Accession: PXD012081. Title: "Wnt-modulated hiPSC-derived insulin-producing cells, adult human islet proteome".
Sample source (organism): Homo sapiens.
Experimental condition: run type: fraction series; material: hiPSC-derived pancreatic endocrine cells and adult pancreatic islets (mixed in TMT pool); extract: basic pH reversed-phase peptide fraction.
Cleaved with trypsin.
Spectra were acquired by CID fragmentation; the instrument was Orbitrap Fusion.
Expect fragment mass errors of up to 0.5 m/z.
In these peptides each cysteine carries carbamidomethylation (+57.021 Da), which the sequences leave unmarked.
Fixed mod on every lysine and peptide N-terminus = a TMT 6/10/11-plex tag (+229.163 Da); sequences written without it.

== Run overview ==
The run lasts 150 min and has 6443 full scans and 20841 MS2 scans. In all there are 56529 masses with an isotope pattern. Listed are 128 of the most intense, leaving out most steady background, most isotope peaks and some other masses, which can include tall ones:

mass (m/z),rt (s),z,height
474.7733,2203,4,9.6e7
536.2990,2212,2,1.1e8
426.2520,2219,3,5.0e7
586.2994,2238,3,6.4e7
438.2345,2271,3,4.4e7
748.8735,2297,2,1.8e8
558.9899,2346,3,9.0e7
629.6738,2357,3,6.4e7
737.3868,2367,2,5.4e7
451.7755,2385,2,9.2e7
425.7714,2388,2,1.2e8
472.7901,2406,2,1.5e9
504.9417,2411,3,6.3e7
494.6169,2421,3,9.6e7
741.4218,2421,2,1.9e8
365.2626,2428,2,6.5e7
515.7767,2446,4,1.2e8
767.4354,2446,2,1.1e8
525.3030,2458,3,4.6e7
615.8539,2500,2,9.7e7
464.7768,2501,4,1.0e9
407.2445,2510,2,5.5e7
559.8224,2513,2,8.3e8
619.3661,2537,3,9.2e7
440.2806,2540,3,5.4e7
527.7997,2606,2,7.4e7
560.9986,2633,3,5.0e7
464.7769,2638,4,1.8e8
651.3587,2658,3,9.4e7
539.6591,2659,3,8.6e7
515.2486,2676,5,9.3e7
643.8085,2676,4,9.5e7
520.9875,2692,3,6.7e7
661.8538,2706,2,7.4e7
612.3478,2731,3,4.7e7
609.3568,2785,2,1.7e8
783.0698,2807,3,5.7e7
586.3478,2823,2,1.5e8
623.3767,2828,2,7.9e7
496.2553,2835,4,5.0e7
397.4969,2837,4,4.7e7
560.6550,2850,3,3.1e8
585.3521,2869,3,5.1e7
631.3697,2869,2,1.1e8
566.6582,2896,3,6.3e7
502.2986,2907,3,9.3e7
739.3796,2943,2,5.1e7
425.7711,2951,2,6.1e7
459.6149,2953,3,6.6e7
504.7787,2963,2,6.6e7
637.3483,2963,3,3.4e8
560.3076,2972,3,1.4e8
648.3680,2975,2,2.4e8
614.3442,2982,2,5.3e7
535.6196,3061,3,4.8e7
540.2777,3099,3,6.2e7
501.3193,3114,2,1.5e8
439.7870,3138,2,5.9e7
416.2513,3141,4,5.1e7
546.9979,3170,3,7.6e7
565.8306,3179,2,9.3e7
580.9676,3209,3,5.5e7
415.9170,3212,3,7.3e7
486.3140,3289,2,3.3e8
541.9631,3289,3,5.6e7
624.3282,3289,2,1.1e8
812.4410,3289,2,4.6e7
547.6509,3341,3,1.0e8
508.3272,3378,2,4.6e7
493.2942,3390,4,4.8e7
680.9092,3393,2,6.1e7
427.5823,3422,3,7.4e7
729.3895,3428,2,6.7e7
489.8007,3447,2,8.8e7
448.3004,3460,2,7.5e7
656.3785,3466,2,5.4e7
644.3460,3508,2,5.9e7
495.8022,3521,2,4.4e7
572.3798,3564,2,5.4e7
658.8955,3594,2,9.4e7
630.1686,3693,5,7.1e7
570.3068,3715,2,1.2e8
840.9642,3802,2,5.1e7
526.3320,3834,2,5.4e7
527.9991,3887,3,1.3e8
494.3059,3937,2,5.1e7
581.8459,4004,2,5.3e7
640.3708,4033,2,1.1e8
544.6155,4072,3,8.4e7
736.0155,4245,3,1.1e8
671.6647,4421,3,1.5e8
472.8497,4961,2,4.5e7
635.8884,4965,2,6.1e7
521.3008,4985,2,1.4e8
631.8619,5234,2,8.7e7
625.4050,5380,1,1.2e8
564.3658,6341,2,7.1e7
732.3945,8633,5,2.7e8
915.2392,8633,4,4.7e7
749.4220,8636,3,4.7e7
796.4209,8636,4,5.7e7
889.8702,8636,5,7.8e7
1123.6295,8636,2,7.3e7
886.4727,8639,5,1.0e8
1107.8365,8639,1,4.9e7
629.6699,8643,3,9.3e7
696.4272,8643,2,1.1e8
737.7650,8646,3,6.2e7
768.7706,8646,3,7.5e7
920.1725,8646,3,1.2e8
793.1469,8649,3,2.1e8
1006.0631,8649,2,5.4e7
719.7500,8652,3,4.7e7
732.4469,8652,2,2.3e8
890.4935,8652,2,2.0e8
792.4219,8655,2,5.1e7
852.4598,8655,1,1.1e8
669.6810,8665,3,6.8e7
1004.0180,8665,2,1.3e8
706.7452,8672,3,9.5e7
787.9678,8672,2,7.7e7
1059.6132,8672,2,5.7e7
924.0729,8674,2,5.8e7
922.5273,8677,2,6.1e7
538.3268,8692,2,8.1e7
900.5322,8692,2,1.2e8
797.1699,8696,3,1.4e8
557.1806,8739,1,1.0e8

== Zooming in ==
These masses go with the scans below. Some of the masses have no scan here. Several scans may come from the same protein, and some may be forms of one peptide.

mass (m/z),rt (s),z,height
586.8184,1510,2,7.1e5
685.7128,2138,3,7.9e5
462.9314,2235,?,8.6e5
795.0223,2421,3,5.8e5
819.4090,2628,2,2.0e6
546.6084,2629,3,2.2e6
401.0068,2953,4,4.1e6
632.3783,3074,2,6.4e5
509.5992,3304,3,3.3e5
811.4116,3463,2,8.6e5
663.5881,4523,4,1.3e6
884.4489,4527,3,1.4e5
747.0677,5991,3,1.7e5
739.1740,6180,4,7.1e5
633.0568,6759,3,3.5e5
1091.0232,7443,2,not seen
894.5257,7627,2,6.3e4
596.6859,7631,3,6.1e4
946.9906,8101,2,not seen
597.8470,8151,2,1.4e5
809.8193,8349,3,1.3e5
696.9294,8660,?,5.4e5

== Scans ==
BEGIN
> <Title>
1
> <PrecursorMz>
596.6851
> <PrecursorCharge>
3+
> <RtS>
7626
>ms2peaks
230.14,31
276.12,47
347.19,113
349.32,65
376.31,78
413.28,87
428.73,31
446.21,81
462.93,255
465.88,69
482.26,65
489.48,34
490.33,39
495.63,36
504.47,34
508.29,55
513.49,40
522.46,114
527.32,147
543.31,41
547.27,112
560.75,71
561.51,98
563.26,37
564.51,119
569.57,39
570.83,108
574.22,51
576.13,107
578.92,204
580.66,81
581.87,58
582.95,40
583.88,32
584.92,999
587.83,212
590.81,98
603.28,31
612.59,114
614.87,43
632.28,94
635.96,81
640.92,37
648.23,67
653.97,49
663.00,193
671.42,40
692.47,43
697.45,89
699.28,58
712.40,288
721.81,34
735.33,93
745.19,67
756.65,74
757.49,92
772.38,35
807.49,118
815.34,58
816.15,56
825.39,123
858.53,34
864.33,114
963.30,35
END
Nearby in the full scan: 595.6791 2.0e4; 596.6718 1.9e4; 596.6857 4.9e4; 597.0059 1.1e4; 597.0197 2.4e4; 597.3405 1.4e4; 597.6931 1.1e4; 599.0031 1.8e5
Candidate peptides:
#1 QLLLQVESTTVATR: 99%
Source protein: Ribosomal oxygenase 2 (RIOX2, Q8IUF8)
Annotation: b11-18^2 = 712.40, b6^2 = 462.93, b10-18^2 = 663.00, b7^2 = 527.32, b5 = 825.39, b5-18 or b13^2 = 807.49, y8 = 864.33, y3 = 347.19, y5 = 547.27, b8^2 = 570.83, prec-18^3 = 590.81, y7 = 735.33, b4 = 697.45, y4 = 446.21, y6 = 648.23, y9^2 = 482.26, y2 = 276.12

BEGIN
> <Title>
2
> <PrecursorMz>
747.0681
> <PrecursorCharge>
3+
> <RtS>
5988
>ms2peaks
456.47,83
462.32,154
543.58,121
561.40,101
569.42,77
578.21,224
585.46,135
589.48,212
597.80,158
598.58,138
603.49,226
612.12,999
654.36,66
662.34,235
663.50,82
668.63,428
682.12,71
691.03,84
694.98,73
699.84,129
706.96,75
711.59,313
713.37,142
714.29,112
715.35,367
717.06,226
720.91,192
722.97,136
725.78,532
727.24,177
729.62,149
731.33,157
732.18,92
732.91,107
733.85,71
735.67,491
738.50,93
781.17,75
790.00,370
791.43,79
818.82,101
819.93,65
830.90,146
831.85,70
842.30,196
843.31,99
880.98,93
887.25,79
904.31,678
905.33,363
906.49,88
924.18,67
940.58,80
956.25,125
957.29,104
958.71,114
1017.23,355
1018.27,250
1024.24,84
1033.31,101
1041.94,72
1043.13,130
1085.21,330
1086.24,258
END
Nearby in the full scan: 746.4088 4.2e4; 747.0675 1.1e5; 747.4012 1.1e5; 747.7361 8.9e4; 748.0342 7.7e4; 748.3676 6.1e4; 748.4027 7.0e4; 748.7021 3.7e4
Candidate peptides:
#1 ILEQENEHLNQTVSSLR: 99%
Source protein: Girdin (CCDC88A, Q3V6T2)
Annotation: b8^2 = 612.12, y8 = 904.31, b10^2 = 725.78, b9^2 = 668.63, y8 M+1 = 905.33, y9 = 1017.23, b7 = 1085.21, b7 M+1 = 1086.24, y9 M+1 = 1018.27, y6 = 662.34, b5 = 842.30, b4 = 713.37, b6 = 956.25, b5 M+1 = 843.31, y6 M+1 = 663.50, y8-17 = 887.25

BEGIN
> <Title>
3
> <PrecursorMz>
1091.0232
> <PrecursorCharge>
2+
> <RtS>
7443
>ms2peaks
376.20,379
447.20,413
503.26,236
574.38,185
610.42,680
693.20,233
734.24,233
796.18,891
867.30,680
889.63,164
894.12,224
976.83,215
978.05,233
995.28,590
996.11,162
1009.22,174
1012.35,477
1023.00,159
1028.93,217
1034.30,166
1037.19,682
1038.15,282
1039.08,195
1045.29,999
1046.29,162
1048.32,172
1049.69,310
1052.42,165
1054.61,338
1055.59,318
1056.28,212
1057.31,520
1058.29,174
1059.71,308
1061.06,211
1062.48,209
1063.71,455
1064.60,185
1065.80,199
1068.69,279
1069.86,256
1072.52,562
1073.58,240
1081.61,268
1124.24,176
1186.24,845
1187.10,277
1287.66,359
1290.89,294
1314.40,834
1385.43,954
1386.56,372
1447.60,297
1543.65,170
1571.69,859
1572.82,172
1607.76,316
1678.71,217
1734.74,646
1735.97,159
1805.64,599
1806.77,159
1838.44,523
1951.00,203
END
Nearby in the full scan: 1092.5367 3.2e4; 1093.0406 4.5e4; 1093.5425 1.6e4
Candidate peptides:
#1 LCACCYEQAWYAK: 99%
Source protein: Transformation/transcription domain-associated protein (TRRAP, Q9Y4A5)
Annotation: b9 = 1385.43, y4 = 796.18, b10 = 1571.69, b7 = 1186.24, b8 = 1314.40, y3 = 610.42, y5 = 867.30, b11 = 1734.74, b12 = 1805.64, y6 = 995.28, y12 = 1838.44, b6 = 1057.31, y2 = 447.20, y1 = 376.20, b9 M+1 = 1386.56, y8 = 1287.66, y10 = 1607.76, y9 = 1447.60, b7 M+1 = 1187.10, b2 = 503.26, b4 = 734.24, b5 = 894.12, y11 = 1678.71, b3 = 574.38, y7 = 1124.24, b6 M+1 = 1058.29, b10 M+1 = 1572.82, y6 M+1 = 996.11, b12 M+1 = 1806.77

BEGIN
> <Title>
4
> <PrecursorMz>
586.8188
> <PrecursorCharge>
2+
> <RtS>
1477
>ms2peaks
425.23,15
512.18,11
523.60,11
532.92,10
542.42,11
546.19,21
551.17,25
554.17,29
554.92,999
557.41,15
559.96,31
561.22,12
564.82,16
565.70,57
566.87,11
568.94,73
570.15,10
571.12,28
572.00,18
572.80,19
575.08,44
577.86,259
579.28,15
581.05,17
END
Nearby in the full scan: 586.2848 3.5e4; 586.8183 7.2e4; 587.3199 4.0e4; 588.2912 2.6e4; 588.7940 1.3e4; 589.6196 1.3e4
Candidate peptides:
#1 EIM[Oxidation]EHIR: 90%
Source protein: Small ribosomal subunit protein mS25 (MRPS25, P82663)
Annotation: prec-18^2 = 577.86, y4 = 554.17

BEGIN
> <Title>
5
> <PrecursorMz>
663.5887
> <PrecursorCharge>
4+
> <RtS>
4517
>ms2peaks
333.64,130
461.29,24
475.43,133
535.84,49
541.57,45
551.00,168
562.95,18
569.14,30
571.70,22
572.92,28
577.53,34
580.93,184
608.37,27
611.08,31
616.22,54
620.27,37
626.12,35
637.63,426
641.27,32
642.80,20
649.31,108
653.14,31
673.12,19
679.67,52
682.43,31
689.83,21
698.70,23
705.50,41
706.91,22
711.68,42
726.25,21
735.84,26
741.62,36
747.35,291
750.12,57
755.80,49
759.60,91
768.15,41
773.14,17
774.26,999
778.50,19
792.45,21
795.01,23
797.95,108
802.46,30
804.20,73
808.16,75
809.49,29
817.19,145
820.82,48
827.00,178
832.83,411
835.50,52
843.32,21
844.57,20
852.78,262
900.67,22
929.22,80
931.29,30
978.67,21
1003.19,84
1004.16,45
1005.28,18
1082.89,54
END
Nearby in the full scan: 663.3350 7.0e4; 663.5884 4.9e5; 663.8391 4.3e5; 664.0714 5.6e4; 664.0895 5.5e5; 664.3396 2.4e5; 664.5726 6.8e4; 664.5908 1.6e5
Candidate peptides:
#1 FGTLGSRPGQFDRPAGVACDASR: 99%
Source protein: E3 ubiquitin-protein ligase TRIM71 (TRIM71, Q2Q1W2)
Annotation: y12^2 = 637.63, b12^2 = 747.35, y16^2 = 852.78, y3 = 333.64, y15^2 = 804.20, y8 = 835.50, y13^2 = 711.68, b5 = 705.50, y5 = 608.37, b11^2 = 689.83

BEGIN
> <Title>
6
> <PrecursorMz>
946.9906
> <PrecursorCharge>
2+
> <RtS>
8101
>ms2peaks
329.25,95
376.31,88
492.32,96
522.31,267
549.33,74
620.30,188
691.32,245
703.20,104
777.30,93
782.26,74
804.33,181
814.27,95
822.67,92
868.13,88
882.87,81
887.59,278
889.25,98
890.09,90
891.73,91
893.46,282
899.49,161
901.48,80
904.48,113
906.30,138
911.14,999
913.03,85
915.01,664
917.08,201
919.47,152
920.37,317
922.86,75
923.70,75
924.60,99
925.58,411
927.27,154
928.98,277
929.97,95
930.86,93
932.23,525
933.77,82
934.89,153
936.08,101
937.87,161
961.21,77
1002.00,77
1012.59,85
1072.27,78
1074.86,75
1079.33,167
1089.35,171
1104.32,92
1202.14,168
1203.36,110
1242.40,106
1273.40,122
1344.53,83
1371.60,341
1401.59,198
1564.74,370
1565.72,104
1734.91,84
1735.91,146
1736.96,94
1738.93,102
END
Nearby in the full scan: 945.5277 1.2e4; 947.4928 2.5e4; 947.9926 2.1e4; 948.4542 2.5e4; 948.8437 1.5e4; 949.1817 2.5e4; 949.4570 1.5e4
Candidate peptides:
#1 VYGAAIQFYEPYSR: 99%
Source protein: DENN domain-containing protein 4C (DENND4C, Q5VZ89)
Annotation: y13 = 1564.74, b10 = 1371.60, b5 = 691.32, y12 = 1401.59, b4 = 620.30, b6 = 804.33, y8 = 1089.35, prec-18^2 = 937.87, y10 = 1273.40, a7 = 904.48, y13 M+1 = 1565.72, b2 = 492.32, y6 = 814.27, b1 = 329.25, y11 = 1344.53, y8-17 = 1072.27, y7 = 961.21, b3 = 549.33

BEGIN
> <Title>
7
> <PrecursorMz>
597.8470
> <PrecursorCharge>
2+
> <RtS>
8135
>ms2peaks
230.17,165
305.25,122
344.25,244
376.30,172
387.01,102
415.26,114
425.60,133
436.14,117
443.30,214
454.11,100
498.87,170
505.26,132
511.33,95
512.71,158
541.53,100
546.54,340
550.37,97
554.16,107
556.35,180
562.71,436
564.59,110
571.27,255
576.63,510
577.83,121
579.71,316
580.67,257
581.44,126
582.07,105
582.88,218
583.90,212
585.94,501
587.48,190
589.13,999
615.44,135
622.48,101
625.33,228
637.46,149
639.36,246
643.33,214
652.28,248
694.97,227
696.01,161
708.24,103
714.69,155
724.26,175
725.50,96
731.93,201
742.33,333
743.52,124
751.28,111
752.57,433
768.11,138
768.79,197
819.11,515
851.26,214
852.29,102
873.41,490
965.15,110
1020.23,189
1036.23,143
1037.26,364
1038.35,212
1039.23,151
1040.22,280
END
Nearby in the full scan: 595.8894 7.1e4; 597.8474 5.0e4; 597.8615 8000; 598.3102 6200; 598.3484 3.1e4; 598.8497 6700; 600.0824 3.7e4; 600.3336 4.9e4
Candidate peptides:
#1 NVLSVMFR: 99%
Source protein: Transformation/transcription domain-associated protein (TRRAP, Q9Y4A5)
Annotation: prec-18^2 = 589.13, b6 = 873.41, y6 = 752.57, b5 = 742.33, y5 = 639.36, b1 = 344.25, b4-18 = 625.33, b2 = 443.30, b4 = 643.33, b3 = 556.35, b5 M+1 = 743.52, y3-17 = 436.14, a2 = 415.26

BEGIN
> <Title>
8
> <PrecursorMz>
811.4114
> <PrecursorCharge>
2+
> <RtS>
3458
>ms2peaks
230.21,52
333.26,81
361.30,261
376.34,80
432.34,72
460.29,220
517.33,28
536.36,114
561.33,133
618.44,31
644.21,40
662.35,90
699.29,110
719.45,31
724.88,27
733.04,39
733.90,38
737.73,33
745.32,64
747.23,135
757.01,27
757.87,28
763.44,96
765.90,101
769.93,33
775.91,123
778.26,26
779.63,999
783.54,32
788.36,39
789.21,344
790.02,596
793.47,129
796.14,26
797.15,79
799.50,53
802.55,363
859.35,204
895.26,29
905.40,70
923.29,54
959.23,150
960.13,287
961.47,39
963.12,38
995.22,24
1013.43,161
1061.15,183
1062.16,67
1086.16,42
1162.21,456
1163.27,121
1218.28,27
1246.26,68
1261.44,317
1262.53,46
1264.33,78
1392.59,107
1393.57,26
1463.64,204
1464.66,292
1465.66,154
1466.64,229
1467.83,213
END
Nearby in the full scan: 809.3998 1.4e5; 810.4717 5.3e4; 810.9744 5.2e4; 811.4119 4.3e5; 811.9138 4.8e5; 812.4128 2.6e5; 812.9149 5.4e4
Candidate peptides:
#1 MVTTTCYCK: 99%
Source protein: NF-X1-type zinc finger protein NFXL1 (NFXL1, Q6ZNB6)
Annotation: y7 = 1162.21, prec-18^2 = 802.55, y8 = 1261.44, y5 = 960.13, b1 = 361.30, b2 = 460.29, y4 = 859.35, y6 = 1061.15, b3 = 561.33, y7 M+1 = 1163.27, y2 = 536.36, y3 = 699.29, b5 = 763.44, b4 = 662.35, a1 = 333.26, y1 = 376.34, a2 = 432.34, b6-18 = 905.40, y6 M+1 = 1062.16, b5-18 = 745.32, b6 = 923.29, y8 M+1 = 1262.53, b4-18 = 644.21

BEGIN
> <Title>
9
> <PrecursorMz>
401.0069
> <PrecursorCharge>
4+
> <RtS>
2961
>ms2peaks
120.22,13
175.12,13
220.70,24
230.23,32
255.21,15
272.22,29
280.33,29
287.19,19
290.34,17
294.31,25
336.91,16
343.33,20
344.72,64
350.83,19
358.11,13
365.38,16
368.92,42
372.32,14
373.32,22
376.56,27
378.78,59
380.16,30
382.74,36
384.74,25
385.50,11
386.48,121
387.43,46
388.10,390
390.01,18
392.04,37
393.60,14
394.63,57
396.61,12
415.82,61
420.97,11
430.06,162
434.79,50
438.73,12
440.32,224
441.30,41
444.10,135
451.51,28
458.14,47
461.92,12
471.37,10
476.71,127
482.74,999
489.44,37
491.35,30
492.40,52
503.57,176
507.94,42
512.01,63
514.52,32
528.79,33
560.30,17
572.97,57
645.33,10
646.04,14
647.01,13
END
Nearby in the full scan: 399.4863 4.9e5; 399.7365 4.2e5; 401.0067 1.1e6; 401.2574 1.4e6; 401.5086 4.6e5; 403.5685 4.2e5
Candidate peptides:
#1 KLSAFRPAPR: 99%
Source protein: Pyrroline-5-carboxylate reductase 1, mitochondrial (PYCR1, P32322)
Annotation: b6^3 = 388.10, y4 = 440.32, b5^2 = 503.57, b4^2 = 430.06, b8^3 = 444.10, b9^3 = 476.71, y9^2 = 507.94, y4 M+1 = 441.30, y2 = 272.22, y3 = 343.33

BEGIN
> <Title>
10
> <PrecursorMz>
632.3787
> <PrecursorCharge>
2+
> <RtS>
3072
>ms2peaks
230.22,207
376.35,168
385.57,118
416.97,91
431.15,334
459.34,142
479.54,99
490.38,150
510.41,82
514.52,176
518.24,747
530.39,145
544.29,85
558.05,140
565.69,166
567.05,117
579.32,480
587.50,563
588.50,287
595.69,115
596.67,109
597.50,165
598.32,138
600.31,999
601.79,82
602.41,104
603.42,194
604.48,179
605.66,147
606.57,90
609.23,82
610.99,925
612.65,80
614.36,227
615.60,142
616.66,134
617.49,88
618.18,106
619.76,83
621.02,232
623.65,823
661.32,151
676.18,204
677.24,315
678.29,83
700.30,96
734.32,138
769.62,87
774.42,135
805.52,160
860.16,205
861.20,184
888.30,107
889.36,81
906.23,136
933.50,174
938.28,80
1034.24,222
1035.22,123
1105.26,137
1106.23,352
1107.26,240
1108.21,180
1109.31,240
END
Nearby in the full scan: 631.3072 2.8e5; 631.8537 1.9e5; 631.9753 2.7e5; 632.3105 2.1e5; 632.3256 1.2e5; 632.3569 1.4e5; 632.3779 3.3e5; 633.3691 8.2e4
Candidate peptides:
#1 TQAMLNK: 99%
Source protein: BRD4-interacting chromatin-remodeling complex-associated protein (BICRA, Q9NZM4) (or a close relative)
Annotation: prec-18^2 = 623.65, a2 = 431.15, y3 = 603.42, y6 = 933.50, y1 = 376.35, y5 = 805.52, b4 = 661.32, y2 = 490.38, b3 = 530.39, b2 = 459.34, y4 = 734.32, b5 = 774.42, b6 = 888.30

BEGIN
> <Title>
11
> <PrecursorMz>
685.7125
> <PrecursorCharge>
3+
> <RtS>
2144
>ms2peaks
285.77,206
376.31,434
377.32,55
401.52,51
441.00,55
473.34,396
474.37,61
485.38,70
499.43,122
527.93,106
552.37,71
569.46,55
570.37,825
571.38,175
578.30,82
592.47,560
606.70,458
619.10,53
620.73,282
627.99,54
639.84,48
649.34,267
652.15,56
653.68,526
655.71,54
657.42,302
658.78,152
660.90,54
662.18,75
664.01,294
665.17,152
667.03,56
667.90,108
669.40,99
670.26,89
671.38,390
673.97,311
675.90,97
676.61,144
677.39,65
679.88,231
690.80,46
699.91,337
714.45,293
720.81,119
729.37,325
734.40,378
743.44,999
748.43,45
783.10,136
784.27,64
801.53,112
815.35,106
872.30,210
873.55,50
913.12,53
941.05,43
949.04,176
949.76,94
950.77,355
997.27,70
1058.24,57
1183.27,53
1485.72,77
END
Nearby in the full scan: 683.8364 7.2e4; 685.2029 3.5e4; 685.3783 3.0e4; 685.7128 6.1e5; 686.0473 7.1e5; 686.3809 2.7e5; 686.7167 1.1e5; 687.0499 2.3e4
Candidate peptides:
#1 SRSPGSPVGEGTGSPPK: 99%
Source protein: Alpha-adducin (ADD1, P35611)
Annotation: b14^2 = 743.44, y3 = 570.37, b10^2 = 592.47, y1 = 376.31, y2 or b2 = 473.34, y12^2 or b12^2 = 671.38, b14-18^2 = 734.40, y13^2 or b13^2 = 699.91, y4 or b4 = 657.42, y5 or b5 = 714.45, b11^2 = 620.73, prec-18^3 = 679.88, y3^2 = 285.77, y3 M+1 = 571.38, b15-18^2 or y15-18^2 = 783.10, b8^2 = 499.43, b6 = 801.53, b9^2 = 527.93, b14 = 1485.72, y3-18 = 552.37, y1 M+1 = 377.32, y11^2 = 627.99, y14^2 = 748.43

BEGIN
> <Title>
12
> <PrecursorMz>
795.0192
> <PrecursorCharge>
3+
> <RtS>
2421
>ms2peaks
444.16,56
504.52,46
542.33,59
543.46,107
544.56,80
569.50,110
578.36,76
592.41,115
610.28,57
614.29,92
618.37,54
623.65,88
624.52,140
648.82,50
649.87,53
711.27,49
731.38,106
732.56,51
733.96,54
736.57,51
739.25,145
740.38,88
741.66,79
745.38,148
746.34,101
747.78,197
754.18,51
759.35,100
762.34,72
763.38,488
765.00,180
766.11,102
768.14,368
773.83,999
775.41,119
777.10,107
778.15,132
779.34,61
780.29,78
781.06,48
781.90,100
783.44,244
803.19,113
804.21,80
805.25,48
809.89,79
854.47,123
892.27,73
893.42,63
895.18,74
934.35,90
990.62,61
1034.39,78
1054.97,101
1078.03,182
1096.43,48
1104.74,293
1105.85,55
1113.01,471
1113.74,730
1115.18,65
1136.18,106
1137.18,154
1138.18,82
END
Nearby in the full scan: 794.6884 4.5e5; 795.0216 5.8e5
Candidate peptides: no reliable match

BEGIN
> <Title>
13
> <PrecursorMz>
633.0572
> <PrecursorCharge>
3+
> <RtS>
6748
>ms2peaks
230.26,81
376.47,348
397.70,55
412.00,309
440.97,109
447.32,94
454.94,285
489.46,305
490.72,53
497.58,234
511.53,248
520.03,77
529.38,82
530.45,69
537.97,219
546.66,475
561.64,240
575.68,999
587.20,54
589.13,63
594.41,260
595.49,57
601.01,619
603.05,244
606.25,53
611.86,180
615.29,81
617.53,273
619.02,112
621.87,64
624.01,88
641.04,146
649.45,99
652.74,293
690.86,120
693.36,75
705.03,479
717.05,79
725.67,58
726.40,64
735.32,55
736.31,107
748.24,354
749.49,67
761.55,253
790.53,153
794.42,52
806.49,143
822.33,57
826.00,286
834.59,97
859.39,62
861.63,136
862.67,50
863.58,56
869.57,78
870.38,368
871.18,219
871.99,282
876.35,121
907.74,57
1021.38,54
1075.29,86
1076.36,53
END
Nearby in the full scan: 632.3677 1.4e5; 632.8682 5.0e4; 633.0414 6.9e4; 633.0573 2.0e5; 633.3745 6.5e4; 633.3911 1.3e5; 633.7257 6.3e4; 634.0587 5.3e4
Candidate peptides:
#1 KFSSIQMQLK: 99%
Source protein: Pre-B-cell leukemia transcription factor 1 (PBX1, P40424) (or a close relative)
Annotation: b6^2 = 575.68, b8^2 = 705.03, y4 = 748.24, y1 = 376.47, y2 = 489.46, b4^2 = 454.94, y3 = 617.53, b9^2 = 761.55, b5^2 = 511.53, b7^2 = 641.04

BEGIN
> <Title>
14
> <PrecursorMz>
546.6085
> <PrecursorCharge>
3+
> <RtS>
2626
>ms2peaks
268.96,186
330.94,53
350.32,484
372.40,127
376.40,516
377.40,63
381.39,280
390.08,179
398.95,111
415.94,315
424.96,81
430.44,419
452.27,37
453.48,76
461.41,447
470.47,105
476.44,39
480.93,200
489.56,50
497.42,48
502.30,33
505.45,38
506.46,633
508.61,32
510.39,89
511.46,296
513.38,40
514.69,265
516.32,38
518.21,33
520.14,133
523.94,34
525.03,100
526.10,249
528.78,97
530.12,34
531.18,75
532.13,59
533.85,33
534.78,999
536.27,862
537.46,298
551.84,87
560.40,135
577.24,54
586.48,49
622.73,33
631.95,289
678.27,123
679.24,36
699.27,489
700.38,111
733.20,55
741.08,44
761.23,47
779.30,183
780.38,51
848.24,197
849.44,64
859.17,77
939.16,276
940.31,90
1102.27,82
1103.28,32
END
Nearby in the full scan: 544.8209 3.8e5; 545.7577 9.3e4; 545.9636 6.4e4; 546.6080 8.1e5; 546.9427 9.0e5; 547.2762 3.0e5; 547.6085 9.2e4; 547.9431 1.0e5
Compared with scan 8, the neutral mass is about 16.00 Da heavier. Shared peaks include that scan's y2, y3 and y4. Moved by the same mass: scan 8's b3 to 577.24, b4 to 678.27, b5 to 779.30.
Candidate peptides:
#1 M[Oxidation]VTTTCYCK: 99%
Source protein: NF-X1-type zinc finger protein NFXL1 (NFXL1, Q6ZNB6)
Annotation: y2 = 536.27, y3 = 699.27, y3^2 = 350.32, b6-18^2 = 461.41, y4^2 = 430.44, y2 M+1 = 537.46, b8^2 = 631.95, b5-18^2 = 381.39, y5^2 = 480.93, b5 = 779.30, b5^2 = 390.08, b4 = 678.27, y3 M+1 = 700.38, b6^2 = 470.47, b7^2 = 551.84, y4 = 859.17, y6^2 = 531.18, b3 = 577.24, b5 M+1 = 780.38, b4 M+1 = 679.24, y2-18 = 518.21

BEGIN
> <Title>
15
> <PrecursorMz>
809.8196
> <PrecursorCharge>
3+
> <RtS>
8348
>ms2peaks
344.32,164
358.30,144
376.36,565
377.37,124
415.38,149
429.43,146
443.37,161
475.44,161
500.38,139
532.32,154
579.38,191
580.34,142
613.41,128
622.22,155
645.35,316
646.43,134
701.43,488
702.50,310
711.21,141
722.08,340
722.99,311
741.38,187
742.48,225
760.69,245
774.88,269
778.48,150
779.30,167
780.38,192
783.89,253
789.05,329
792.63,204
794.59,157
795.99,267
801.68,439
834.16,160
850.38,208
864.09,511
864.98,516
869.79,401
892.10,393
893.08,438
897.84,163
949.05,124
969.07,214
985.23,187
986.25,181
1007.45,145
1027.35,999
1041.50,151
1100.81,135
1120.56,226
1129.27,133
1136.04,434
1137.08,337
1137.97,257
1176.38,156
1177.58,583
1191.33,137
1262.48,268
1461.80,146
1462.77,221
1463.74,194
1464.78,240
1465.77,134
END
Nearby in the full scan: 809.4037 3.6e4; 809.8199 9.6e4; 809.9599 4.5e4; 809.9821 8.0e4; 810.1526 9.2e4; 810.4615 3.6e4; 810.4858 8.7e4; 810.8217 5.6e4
Candidate peptides:
#1 SQSLPGADSLLAKPIDK: 99%
Source protein: Transformation/transcription domain-associated protein (TRRAP, Q9Y4A5)
Annotation: y1 = 376.36, b13^2 = 864.09, y4 = 701.43, y13^2 = 892.10, y9^2 = 722.08, b4 = 645.35, b5 = 742.48, b15^2 = 969.07, b3 = 532.32, y1-18 = 358.30, b4 M+1 = 646.43, y1 M+1 = 377.37, y14^2 = 949.05

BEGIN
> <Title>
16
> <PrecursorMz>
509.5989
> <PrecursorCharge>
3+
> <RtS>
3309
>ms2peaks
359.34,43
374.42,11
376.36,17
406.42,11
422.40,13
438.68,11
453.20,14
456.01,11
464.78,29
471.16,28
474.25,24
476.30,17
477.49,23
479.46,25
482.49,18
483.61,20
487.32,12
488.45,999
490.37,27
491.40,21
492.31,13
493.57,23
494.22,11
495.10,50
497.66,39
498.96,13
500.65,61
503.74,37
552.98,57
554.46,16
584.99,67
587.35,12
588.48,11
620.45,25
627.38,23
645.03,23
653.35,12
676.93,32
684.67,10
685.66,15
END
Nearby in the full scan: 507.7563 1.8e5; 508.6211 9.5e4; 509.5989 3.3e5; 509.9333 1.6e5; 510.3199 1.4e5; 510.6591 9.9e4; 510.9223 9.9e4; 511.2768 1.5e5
Candidate peptides:
#1 M[Oxidation]YRDELDALR: 90%
Source protein: Girdin (CCDC88A, Q3V6T2)
Annotation: y3 = 359.34, b9^2 = 676.93, b8^2 = 620.45, y4 = 474.25

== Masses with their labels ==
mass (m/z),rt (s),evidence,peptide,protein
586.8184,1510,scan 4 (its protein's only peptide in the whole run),EIM[Oxidation]EHIR,MRPS25 (rests on one peptide)
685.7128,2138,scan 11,SRSPGSPVGEGTGSPPK,ADD1
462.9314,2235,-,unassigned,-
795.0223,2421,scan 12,unassigned,-
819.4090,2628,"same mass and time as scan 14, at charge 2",M[Oxidation]VTTTCYCK,NFXL1
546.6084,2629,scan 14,M[Oxidation]VTTTCYCK,NFXL1
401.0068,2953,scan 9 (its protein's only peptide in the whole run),KLSAFRPAPR,PYCR1 (rests on one peptide)
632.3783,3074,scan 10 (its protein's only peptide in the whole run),TQAMLNK,BICRA (or a close relative) (rests on one peptide)
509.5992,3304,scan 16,M[Oxidation]YRDELDALR,CCDC88A
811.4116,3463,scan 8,MVTTTCYCK,NFXL1
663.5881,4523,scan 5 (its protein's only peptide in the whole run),FGTLGSRPGQFDRPAGVACDASR,TRIM71 (rests on one peptide)
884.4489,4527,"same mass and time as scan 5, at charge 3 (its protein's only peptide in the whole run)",FGTLGSRPGQFDRPAGVACDASR,TRIM71 (rests on one peptide)
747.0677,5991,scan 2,ILEQENEHLNQTVSSLR,CCDC88A
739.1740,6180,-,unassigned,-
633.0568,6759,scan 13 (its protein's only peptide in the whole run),KFSSIQMQLK,PBX1 (or a close relative) (rests on one peptide)
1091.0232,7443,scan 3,LCACCYEQAWYAK,TRRAP
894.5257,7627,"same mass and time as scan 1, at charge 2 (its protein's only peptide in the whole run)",QLLLQVESTTVATR,RIOX2 (rests on one peptide)
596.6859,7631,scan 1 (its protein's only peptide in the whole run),QLLLQVESTTVATR,RIOX2 (rests on one peptide)
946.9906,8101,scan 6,VYGAAIQFYEPYSR,DENND4C
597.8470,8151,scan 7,NVLSVMFR,TRRAP
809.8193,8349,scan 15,SQSLPGADSLLAKPIDK,TRRAP
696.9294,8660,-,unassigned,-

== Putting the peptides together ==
- Scans 2 and 16: 2 peptides of Girdin (CCDC88A, Q3V6T2). These scans cover residues 307-316 and 555-571 of its 1871 residues.
- Scans 3, 7 and 15: 3 peptides of Transformation/transcription domain-associated protein (TRRAP, Q9Y4A5). These scans cover residues 112-119, 1145-1157 and 2075-2091 of its 3859 residues.